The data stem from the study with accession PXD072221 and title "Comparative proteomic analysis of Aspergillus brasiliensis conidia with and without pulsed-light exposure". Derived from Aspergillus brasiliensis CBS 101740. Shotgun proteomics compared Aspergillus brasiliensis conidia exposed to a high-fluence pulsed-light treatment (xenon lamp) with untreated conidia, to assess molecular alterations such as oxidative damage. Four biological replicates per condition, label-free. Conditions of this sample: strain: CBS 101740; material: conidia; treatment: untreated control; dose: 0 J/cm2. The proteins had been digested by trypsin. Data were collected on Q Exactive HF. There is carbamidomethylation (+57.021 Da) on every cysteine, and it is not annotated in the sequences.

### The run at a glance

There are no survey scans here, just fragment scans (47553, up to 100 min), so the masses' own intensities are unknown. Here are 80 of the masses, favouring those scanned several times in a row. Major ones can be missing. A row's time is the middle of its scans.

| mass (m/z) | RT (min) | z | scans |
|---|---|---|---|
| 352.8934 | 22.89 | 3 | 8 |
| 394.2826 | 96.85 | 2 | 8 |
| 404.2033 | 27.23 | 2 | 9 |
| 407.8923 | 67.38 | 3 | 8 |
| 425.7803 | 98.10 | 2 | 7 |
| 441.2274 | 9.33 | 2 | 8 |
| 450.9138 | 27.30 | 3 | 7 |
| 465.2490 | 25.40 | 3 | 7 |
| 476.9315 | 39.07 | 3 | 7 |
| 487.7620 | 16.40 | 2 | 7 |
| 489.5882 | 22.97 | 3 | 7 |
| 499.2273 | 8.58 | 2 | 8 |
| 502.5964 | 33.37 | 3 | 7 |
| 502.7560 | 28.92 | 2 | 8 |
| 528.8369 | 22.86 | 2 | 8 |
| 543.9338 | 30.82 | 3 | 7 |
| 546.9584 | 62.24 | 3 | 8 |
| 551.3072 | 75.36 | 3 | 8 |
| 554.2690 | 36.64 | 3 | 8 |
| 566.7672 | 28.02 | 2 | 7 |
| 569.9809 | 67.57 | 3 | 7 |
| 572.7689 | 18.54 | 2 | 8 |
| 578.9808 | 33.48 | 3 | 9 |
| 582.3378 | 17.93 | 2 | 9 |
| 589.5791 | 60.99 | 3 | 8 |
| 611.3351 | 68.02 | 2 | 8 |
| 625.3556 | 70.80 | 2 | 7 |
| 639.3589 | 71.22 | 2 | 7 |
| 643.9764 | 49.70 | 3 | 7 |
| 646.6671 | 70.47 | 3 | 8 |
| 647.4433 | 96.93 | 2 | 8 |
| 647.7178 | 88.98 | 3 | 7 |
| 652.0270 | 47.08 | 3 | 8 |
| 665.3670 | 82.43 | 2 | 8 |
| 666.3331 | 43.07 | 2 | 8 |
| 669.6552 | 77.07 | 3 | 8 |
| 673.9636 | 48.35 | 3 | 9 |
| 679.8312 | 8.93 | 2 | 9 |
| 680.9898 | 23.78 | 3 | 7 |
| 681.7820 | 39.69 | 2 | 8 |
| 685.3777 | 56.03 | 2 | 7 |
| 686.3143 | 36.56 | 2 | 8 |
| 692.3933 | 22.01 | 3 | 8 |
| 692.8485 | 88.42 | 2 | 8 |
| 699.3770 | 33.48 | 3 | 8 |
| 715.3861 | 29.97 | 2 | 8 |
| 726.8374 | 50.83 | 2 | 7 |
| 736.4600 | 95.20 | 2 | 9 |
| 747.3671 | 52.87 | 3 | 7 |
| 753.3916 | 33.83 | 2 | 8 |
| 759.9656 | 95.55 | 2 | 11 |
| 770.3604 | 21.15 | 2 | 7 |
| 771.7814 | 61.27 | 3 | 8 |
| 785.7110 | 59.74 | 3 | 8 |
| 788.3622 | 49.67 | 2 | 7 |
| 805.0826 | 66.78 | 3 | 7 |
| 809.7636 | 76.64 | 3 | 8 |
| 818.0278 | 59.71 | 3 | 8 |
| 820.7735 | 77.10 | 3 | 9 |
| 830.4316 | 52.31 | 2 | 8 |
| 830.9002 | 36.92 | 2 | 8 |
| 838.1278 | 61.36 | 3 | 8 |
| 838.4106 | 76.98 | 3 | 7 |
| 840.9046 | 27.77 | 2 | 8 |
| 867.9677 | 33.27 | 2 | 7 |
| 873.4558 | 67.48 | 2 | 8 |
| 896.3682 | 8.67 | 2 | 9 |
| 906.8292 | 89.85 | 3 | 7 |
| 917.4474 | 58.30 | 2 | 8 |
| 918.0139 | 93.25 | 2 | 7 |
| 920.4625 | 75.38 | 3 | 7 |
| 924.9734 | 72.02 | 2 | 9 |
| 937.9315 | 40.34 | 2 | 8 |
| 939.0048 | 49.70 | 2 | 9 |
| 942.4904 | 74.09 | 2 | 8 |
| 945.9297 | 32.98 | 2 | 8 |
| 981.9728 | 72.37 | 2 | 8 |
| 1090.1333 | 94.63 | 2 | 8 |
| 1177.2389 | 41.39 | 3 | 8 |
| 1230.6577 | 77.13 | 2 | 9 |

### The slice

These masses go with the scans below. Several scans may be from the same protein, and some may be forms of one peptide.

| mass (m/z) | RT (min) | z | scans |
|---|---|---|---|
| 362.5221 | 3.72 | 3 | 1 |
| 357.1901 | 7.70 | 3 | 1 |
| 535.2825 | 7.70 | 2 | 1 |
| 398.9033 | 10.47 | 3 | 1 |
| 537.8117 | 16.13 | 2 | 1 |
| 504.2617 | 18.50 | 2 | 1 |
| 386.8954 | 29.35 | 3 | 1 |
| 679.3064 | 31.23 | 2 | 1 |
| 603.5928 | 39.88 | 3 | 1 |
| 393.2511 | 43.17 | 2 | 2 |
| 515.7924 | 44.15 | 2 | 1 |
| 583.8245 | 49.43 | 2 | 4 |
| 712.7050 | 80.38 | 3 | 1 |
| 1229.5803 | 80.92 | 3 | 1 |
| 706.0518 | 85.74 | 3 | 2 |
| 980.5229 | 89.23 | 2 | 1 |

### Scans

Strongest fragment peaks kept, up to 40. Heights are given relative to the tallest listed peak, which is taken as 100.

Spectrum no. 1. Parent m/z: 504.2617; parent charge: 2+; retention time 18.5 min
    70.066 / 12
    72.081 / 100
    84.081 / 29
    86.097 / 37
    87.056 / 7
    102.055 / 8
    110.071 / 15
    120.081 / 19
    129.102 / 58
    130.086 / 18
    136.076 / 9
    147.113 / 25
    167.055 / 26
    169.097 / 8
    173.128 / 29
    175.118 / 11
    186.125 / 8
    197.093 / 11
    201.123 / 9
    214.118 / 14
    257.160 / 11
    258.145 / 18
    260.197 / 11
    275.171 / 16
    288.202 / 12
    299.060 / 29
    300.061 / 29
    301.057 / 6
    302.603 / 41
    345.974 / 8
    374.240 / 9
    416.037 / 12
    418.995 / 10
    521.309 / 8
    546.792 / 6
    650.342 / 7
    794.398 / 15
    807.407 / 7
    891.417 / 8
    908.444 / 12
Peak annotations: 147.113 [y(1)+ +K]; 275.171 [y(2)+ +Q]; 374.240 [y(3)+ +V]; 521.309 [y(4)+ +F]; 650.342 [y(5)+ +E]; 794.398 [y(7)+ +GS]; 908.444 [y(8)+ +N]; 214.118 [b(2)+ +VN]; 129.102 [y(1)-H2O+]; 130.086 [y(1)-NH3+]; 257.160 [y(2)-H2O+]; 258.145 [y(2)-NH3+]; 891.417 [y(8)-NH3+]; 197.093 [b(2)-NH3+]; 186.125 [a(2)+]; 72.081 [imm. V]; 84.081 [imm. K-NH3]; 87.056 [imm. N]; 102.055 [imm. E]; 120.081 [imm. F]
Sequences that fit:
#1 VNGSEFVQK [secure, 99%]
From: 26S proteasome regulatory subunit 6B homolog (ASPBRDRAFT_51768, A0A1L9UWL8)

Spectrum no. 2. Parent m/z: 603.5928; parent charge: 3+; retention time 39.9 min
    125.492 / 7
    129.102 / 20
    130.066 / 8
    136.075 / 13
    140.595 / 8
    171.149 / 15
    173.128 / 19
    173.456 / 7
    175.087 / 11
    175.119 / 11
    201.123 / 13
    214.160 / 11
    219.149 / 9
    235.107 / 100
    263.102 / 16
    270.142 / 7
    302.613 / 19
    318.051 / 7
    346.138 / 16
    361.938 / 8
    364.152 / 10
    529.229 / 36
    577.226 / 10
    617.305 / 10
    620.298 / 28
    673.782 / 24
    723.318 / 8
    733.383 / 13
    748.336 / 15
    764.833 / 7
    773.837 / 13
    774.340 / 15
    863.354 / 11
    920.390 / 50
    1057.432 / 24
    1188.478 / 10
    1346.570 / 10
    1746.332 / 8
Peak annotations: 175.119 [y(1)+ +R]; 617.305 [y(5)+]; 748.336 [y(6)+ +M]; 863.354 [y(7)+ +D]; 920.390 [y(8)+ +G]; 1057.432 [y(9)+ +H]; 529.229 [y(9)++]; 1188.478 [y(10)+ +M]; 1346.570 [y(12)+ +SA]; 673.782 [y(12)++]; 723.318 [y(13)++ +V]; 773.837 [y(14)++ +T]; 263.102 [b(2)+ +DF]; 364.152 [b(3)+ +T]; 764.833 [y(14)-H2O++]; 346.138 [b(3)-H2O+]; 235.107 [a(2)+]; 173.128 [TV-CO internal]; 201.123 [TV internal]; 774.340 [y(14)++ isotope]
Sequences that fit:
#1 DFTVSAMHGDMEQGQR [secure, 99%]
From: RNA helicase (ASPBRDRAFT_378472, A0A1L9UVV3)

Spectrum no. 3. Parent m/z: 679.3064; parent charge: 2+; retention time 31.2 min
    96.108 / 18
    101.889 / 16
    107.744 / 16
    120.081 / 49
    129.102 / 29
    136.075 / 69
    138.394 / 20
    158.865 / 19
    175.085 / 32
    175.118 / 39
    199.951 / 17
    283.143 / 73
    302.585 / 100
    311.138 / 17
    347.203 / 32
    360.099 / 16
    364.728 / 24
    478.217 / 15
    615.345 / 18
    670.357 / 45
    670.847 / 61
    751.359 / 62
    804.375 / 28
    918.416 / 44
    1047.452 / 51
Peak annotations: 175.118 [y(1)+ +R]; 347.203 [y(3)+ +TA]; 804.375 [y(8)+]; 918.416 [y(9)+ +N]; 1047.452 [y(10)+ +E]; 311.138 [b(2)+ +FY]; 283.143 [a(2)+]; 120.081 [imm. F]; 136.075 [imm. Y]
Sequences that fit:
#1 FYENGGDLDTAR [probable, 90%]
From: Pre-mRNA-splicing factor SYF1 (ASPBRDRAFT_199311, A0A1L9U973)

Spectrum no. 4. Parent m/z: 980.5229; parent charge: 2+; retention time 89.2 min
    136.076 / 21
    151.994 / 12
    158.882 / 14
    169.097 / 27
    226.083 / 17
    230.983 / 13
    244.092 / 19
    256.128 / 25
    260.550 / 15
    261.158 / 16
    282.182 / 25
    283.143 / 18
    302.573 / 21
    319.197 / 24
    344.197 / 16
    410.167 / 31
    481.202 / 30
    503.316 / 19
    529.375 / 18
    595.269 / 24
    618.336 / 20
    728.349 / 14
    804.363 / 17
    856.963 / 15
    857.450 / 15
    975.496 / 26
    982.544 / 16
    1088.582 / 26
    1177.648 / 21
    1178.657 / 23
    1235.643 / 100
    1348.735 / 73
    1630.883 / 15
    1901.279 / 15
Peak annotations: 319.197 [y(3)+ +ATK]; 503.316 [y(5)+ +AI]; 618.336 [y(6)+ +D]; 975.496 [y(9)+ +DEI]; 1088.582 [y(10)+ +I]; 1235.643 [y(11)+ +F]; 1348.735 [y(12)+ +I]; 244.092 [b(2)+ +EN]; 226.083 [b(2)-H2O+]; 410.167 [b(4)-H2O+]; 481.202 [b(5)-H2O+]; 595.269 [b(6)-NH3+]; 169.097 [PA internal]; 256.128 [SPA internal]; 261.158 [IF internal]; 282.182 [PAI internal]
Sequences that fit:
#1 ENSPAIIFIDEIDAIATK [probable, 90%]
From: 26S proteasome regulatory subunit 6B homolog (ASPBRDRAFT_51768, A0A1L9UWL8)

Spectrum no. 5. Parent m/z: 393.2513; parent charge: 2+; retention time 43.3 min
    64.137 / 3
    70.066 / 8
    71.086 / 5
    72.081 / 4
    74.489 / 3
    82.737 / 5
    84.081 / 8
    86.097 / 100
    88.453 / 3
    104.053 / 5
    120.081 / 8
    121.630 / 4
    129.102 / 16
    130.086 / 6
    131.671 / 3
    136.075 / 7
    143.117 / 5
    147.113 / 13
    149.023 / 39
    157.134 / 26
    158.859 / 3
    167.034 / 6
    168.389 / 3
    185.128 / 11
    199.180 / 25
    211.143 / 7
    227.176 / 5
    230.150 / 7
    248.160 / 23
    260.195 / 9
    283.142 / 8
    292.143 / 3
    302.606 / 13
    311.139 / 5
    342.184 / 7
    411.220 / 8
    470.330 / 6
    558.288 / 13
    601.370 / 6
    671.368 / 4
Peak annotations: 147.113 [y(1)+ +K]; 260.195 [y(2)+ +I]; 470.330 [y(4)+ +PI]; 601.370 [y(5)+ +M]; 185.128 [b(2)+ +AI]; 129.102 [y(1)-H2O+]; 130.086 [y(1)-NH3+]; 157.134 [a(2)+]; 199.180 [II-CO internal]; 211.143 [PI internal]; 227.176 [II internal]; 342.184 [IMP internal]; 70.066 [imm. P]; 84.081 [imm. K-NH3]; 86.097 [imm. L/I]; 104.053 [imm. M]
Sequences that fit:
#1 AIMPIIK [probable, 90%]
From: RNA helicase (ASPBRDRAFT_378472, A0A1L9UVV3)

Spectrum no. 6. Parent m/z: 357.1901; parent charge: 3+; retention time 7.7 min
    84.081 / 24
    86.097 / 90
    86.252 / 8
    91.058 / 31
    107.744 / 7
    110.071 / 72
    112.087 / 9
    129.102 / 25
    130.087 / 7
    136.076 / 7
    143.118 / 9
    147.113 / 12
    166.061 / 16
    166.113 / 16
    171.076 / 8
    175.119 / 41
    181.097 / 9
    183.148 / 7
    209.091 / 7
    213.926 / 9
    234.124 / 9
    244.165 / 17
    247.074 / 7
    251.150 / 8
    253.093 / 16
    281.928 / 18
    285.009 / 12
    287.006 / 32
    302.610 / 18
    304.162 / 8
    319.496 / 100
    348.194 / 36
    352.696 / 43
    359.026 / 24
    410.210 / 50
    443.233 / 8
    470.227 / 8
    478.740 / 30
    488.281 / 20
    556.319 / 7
Peak annotations: 175.119 [y(1)+ +R]; 166.113 [y(2)++ +R]; 352.696 [y(5)++ +MIE]; 410.210 [y(6)++ +D]; 478.740 [y(7)++ +H]; 319.496 [y(7)+++]; 251.150 [b(2)+ +IH]; 443.233 [y(3)-NH3+]; 556.319 [y(4)-NH3+]; 470.227 [y(7)-NH3++]; 247.074 [DM internal]; 253.093 [HD internal]; 86.097 [imm. L/I]; 110.071 [imm. H]; 112.087 [imm. R-NH3]
Sequences that fit:
#1 IHDMIERR [secure, 99%]
From: RNA helicase (ASPBRDRAFT_378472, A0A1L9UVV3)

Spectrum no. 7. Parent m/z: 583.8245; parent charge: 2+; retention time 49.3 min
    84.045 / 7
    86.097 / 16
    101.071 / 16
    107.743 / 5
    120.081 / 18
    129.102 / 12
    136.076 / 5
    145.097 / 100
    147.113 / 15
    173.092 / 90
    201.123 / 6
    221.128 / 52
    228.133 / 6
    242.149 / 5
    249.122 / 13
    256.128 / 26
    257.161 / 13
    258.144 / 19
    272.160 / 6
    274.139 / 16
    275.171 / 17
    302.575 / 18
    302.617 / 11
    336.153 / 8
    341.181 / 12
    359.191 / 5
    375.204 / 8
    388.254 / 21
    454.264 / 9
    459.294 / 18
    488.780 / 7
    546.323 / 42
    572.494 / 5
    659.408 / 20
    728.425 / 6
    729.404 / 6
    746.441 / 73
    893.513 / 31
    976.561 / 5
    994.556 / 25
Peak annotations: 147.113 [y(1)+ +K]; 275.171 [y(2)+ +Q]; 388.254 [y(3)+ +L]; 459.294 [y(4)+ +A]; 546.323 [y(5)+ +S]; 659.408 [y(6)+ +I]; 746.441 [y(7)+ +S]; 893.513 [y(8)+ +F]; 994.556 [y(9)+ +T]; 173.092 [b(2)+ +TA]; 274.139 [b(3)+ +T]; 129.102 [y(1)-H2O+]; 257.161 [y(2)-H2O+]; 258.144 [y(2)-NH3+]; 728.425 [y(7)-H2O+]; 488.780 [y(9)-H2O++]; 256.128 [b(3)-H2O+]; 145.097 [a(2)+]; 201.123 [SI internal]; 221.128 [TF-CO internal]; 242.149 [LQ internal]; 249.122 [TF internal]; 272.160 [ISA internal]; 336.153 [TFS internal]; 359.191 [SISA internal]; 84.045 [imm. Q-NH3]; 86.097 [imm. L/I]; 101.071 [imm. Q]; 120.081 [imm. F]
Sequences that fit:
#1 TATFSISALQK [secure, 99%]
From: RNA helicase (ASPBRDRAFT_378472, A0A1L9UVV3)

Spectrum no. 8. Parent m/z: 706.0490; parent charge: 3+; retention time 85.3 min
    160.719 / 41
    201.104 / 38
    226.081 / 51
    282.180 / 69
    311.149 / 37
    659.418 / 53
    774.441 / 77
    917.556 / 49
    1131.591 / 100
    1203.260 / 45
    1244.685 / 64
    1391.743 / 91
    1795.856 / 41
Relative to scan 4, the neutral mass is about 156.09 Da heavier. Moved by the same mass: scan 4's y(5)+ to 659.418 (y(6)+ here), y(6)+ to 774.441 (y(7)+ here), y(9)+ to 1131.591 (y(10)+ here), y(10)+ to 1244.685 (y(11)+ here), y(11)+ to 1391.743 (y(12)+ here).
Peak annotations: 659.418 [y(6)+]; 774.441 [y(7)+ +D]; 1131.591 [y(10)+ +DEI]; 1244.685 [y(11)+ +I]; 1391.743 [y(12)+ +F]; 226.081 [b(2)-H2O+]; 282.180 [PAI internal]
Sequences that fit:
#1 ENSPAIIFIDEIDAIATKR [probable, 90%]
From: 26S proteasome regulatory subunit 6B homolog (ASPBRDRAFT_51768, A0A1L9UWL8)

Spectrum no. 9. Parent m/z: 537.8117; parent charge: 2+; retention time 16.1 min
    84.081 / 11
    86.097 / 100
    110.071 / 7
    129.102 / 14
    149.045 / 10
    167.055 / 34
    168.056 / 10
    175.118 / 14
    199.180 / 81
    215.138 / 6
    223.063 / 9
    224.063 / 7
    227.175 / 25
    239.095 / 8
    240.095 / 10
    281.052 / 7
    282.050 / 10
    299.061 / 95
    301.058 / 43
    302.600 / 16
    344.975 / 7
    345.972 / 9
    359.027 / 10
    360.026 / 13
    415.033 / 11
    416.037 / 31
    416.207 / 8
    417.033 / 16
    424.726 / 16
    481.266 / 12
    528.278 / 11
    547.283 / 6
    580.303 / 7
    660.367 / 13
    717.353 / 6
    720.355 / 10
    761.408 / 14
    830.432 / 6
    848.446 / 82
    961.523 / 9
Peak annotations: 547.283 [y(4)+]; 660.367 [y(5)+ +L]; 761.408 [y(6)+ +T]; 848.446 [y(7)+ +S]; 424.726 [y(7)++]; 961.523 [y(8)+ +L]; 481.266 [y(8)++]; 227.175 [b(2)+ +IL]; 129.102 [y(1)-H2O+]; 830.432 [y(7)-H2O+]; 416.207 [y(7)-NH3++]; 199.180 [a(2)+]; 215.138 [TL internal]; 84.081 [imm. K-NH3]; 86.097 [imm. L/I]
Sequences that fit:
#1 ILSTLDREK [secure, 99%]
From: 26S proteasome regulatory subunit 6B homolog (ASPBRDRAFT_51768, A0A1L9UWL8)

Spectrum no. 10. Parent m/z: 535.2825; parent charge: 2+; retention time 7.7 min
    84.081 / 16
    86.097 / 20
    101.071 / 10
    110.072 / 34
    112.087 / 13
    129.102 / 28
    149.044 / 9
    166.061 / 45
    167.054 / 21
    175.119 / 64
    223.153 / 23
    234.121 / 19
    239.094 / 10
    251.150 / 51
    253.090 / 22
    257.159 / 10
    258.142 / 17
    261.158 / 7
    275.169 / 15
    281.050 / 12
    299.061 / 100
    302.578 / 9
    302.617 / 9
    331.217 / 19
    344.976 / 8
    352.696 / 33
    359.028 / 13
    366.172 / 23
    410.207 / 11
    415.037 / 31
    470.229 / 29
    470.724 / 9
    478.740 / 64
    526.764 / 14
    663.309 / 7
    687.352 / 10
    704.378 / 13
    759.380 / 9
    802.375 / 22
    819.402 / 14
The same neutral mass as scan 6, at another charge and at about the same time. Shared peaks include scan 6's b(2)+, y(1)+, y(5)++, y(6)++ and y(7)++.
Peak annotations: 175.119 [y(1)+ +R]; 331.217 [y(2)+ +R]; 704.378 [y(5)+ +MIE]; 352.696 [y(5)++]; 819.402 [y(6)+ +D]; 410.207 [y(6)++]; 478.740 [y(7)++ +H]; 251.150 [b(2)+ +IH]; 366.172 [b(3)+ +D]; 687.352 [y(5)-NH3+]; 802.375 [y(6)-NH3+]; 470.229 [y(7)-NH3++]; 223.153 [a(2)+]; 526.764 [precursor-NH3++]; 253.090 [HD internal]; 86.097 [imm. L/I]; 110.072 [imm. H]; 112.087 [imm. R-NH3]
Sequences that fit:
#1 IHDMIERR [secure, 98%]
From: RNA helicase (ASPBRDRAFT_378472, A0A1L9UVV3)

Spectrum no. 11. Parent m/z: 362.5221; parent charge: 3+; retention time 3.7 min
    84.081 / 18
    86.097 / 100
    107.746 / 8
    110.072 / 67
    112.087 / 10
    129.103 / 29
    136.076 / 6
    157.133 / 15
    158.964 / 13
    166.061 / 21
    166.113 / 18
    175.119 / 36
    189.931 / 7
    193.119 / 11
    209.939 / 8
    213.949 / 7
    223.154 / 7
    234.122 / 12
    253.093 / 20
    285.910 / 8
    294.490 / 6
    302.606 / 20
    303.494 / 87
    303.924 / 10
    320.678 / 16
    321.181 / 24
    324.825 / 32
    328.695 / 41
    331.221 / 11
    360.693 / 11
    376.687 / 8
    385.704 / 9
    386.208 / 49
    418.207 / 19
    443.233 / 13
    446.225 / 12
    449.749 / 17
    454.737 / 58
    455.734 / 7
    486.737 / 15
Against scan 10, the neutral mass is about 15.99 Da heavier. Recurring here: scan 10's y(1)+ and y(2)+. Moved by the same mass, divided by the ion's charge: that scan's y(5)++ to 360.693, y(6)++ to 418.207, y(7)++ to 486.737.
Peak annotations: 175.119 [y(1)+ +R]; 331.221 [y(2)+ +R]; 166.113 [y(2)++]; 360.693 [y(5)++ +M[Oxidation]IE]; 418.207 [y(6)++ +D]; 486.737 [y(7)++ +H]; 324.825 [y(7)+++]; 443.233 [y(3)-NH3+]; 328.695 [y(5)-CH4SO++]; 386.208 [y(6)-CH4SO++]; 454.737 [y(7)-CH4SO++]; 223.154 [a(2)+]; 86.097 [imm. L/I]; 110.072 [imm. H]; 112.087 [imm. R-NH3]
Sequences that fit:
#1 IHDM[Oxidation]IERR [secure, 99%]
From: RNA helicase (ASPBRDRAFT_378472, A0A1L9UVV3)

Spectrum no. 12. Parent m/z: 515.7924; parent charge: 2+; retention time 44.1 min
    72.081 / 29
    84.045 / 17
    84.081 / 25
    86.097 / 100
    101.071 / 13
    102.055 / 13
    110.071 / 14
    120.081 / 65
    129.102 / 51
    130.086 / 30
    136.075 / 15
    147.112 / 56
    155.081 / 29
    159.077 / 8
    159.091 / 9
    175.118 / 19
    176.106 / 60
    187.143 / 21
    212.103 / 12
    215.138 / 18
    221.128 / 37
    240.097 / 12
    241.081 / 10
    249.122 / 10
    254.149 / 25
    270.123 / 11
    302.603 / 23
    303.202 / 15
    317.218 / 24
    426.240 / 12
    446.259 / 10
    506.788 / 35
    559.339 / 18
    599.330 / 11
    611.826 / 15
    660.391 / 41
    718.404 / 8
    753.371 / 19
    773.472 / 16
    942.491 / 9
Peak annotations: 147.112 [y(1)+ +K]; 317.218 [y(3)+ +GI]; 446.259 [y(4)+ +E]; 559.339 [y(5)+ +L]; 660.391 [y(6)+ +T]; 773.472 [y(7)+ +L]; 129.102 [y(1)-H2O+]; 130.086 [y(1)-NH3+]; 240.097 [b(2)-H2O+]; 241.081 [b(2)-NH3+]; 753.371 [b(7)-H2O+]; 101.071 [a(1)+]; 506.788 [precursor-H2O++]; 84.045 [imm. E-H2O]; 84.081 [imm. K-NH3]; 86.097 [imm. L/I]; 102.055 [imm. E]
Sequences that fit:
#1 QELTLEGIK [secure, 99%]
From: RNA helicase (ASPBRDRAFT_378472, A0A1L9UVV3)

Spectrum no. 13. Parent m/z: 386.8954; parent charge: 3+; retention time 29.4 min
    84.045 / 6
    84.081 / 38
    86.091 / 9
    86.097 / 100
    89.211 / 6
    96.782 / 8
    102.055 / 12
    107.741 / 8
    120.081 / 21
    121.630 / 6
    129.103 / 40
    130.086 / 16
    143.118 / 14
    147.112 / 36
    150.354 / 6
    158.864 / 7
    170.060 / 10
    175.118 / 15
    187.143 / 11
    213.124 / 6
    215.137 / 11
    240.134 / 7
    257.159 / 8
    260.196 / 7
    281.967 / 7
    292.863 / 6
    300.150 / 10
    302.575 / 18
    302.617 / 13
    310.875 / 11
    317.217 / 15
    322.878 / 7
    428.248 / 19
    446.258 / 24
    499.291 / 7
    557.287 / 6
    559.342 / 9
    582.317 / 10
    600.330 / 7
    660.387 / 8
Against scan 12, the neutral mass is about 128.09 Da heavier. The peaks in common include scan 12's y(1)+, y(3)+, y(4)+, y(5)+ and y(6)+.
Peak annotations: 147.112 [y(1)+ +K]; 260.196 [y(2)+ +I]; 317.217 [y(3)+ +G]; 446.258 [y(4)+ +E]; 559.342 [y(5)+ +L]; 660.387 [y(6)+ +T]; 257.159 [b(2)+ +KQ]; 600.330 [b(5)+ +ELT]; 129.103 [y(1)-H2O+]; 130.086 [y(1)-NH3+]; 428.248 [y(4)-H2O+]; 240.134 [b(2)-NH3+]; 582.317 [b(5)-H2O+]; 187.143 [LT-CO internal]; 215.137 [LT internal]; 84.045 [imm. E-H2O]; 84.081 [imm. K-NH3]; 86.097 [imm. L/I]; 102.055 [imm. E]
Sequences that fit:
#1 KQELTLEGIK [secure, 99%]
From: RNA helicase (ASPBRDRAFT_378472, A0A1L9UVV3)

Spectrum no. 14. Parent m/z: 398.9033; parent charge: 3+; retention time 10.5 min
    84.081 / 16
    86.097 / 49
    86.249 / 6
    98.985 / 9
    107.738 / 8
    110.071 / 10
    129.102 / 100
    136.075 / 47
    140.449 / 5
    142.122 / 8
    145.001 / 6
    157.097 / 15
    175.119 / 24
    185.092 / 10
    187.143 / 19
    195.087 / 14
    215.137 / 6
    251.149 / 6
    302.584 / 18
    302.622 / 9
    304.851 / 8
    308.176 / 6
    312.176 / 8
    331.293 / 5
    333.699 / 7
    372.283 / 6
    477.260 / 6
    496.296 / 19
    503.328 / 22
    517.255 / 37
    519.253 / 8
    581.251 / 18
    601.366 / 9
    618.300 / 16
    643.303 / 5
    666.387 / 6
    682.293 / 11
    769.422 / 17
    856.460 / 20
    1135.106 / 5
Peak annotations: 175.119 [y(1)+ +R]; 312.176 [y(2)+ +H]; 496.296 [y(4)+ +AL]; 769.422 [y(7)+ +SSV]; 856.460 [y(8)+ +S]; 477.260 [y(9)++ +P]; 84.081 [imm. K-NH3]; 86.097 [imm. L/I]; 110.071 [imm. H]
Sequences that fit:
#1 LKPSSSVALHR [secure, 99%]
From: 26S proteasome regulatory subunit 6B homolog (ASPBRDRAFT_51768, A0A1L9UWL8)

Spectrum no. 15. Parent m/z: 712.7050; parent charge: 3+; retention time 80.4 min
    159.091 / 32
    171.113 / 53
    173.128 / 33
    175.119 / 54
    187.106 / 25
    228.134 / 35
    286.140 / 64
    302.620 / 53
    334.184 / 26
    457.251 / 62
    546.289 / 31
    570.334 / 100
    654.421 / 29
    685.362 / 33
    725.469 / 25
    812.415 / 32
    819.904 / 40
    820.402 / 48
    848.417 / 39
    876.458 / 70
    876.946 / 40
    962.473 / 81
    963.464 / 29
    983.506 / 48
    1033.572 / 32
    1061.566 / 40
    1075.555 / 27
Peak annotations: -
Sequences that fit: no reliable match

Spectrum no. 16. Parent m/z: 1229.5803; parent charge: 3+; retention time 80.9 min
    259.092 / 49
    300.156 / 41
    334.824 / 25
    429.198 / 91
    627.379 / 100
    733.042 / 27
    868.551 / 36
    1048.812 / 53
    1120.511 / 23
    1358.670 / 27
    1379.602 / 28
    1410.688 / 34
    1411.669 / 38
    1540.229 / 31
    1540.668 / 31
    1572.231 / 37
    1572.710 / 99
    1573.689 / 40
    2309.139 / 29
Peak annotations: 627.379 [y(5)+]; 868.551 [y(7)+ +LK]; 1572.231 [y(27)++]; 300.156 [b(3)+ +GLE]; 429.198 [b(4)+ +E]; 1540.229 [y(27)-CH4SO++]
Sequences that fit:
#1 GLEEIPEGQIESNYDEVTDSFDSM[Oxidation]DLKPELLR at M+2 [uncertain, 55%]
From: RNA helicase (ASPBRDRAFT_378472, A0A1L9UVV3), if the peptide is right

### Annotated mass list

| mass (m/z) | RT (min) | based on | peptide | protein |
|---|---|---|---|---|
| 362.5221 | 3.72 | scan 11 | IHDM[Oxidation]IERR | RNA helicase (A0A1L9UVV3) |
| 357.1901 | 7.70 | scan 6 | IHDMIERR | RNA helicase (A0A1L9UVV3) |
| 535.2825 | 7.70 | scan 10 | IHDMIERR | RNA helicase (A0A1L9UVV3) |
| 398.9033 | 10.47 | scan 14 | LKPSSSVALHR | 26S proteasome regulatory subunit 6B homolog (A0A1L9UWL8) |
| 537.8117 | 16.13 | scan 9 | ILSTLDREK | 26S proteasome regulatory subunit 6B homolog (A0A1L9UWL8) |
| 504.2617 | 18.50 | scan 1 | VNGSEFVQK | 26S proteasome regulatory subunit 6B homolog (A0A1L9UWL8) |
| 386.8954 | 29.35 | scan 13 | KQELTLEGIK | RNA helicase (A0A1L9UVV3) |
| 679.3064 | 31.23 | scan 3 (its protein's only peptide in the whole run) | FYENGGDLDTAR | Pre-mRNA-splicing factor SYF1 (A0A1L9U973) (rests on one peptide) |
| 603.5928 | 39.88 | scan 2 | DFTVSAMHGDMEQGQR | RNA helicase (A0A1L9UVV3) |
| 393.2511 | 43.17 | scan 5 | AIMPIIK | RNA helicase (A0A1L9UVV3) |
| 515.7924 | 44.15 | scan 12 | QELTLEGIK | RNA helicase (A0A1L9UVV3) |
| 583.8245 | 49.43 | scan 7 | TATFSISALQK | RNA helicase (A0A1L9UVV3) |
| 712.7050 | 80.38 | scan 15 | unassigned | - |
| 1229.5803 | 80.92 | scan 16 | GLEEIPEGQIESNYDEVTDSFDSM[Oxidation]DLKPELLR at M+2 (uncertain) | RNA helicase (A0A1L9UVV3), if the peptide is right |
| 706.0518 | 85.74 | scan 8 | ENSPAIIFIDEIDAIATKR | 26S proteasome regulatory subunit 6B homolog (A0A1L9UWL8) |
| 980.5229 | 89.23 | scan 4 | ENSPAIIFIDEIDAIATK | 26S proteasome regulatory subunit 6B homolog (A0A1L9UWL8) |

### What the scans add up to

- Scans 1, 4, 8, 9 and 14: 5 peptides of 26S proteasome regulatory subunit 6B homolog (ASPBRDRAFT_51768, A0A1L9UWL8). These scans cover residues 116-135, 231-239 and 257-275 of its 486 residues.
- Scans 2, 5, 6, 7, 10, 11, 12 and 13: 6 peptides of RNA helicase (ASPBRDRAFT_378472, A0A1L9UVV3). These scans cover residues 55-61, 76-86, 120-127, 196-205 and 254-269 of its 364 residues. Scan 16 may belong here too.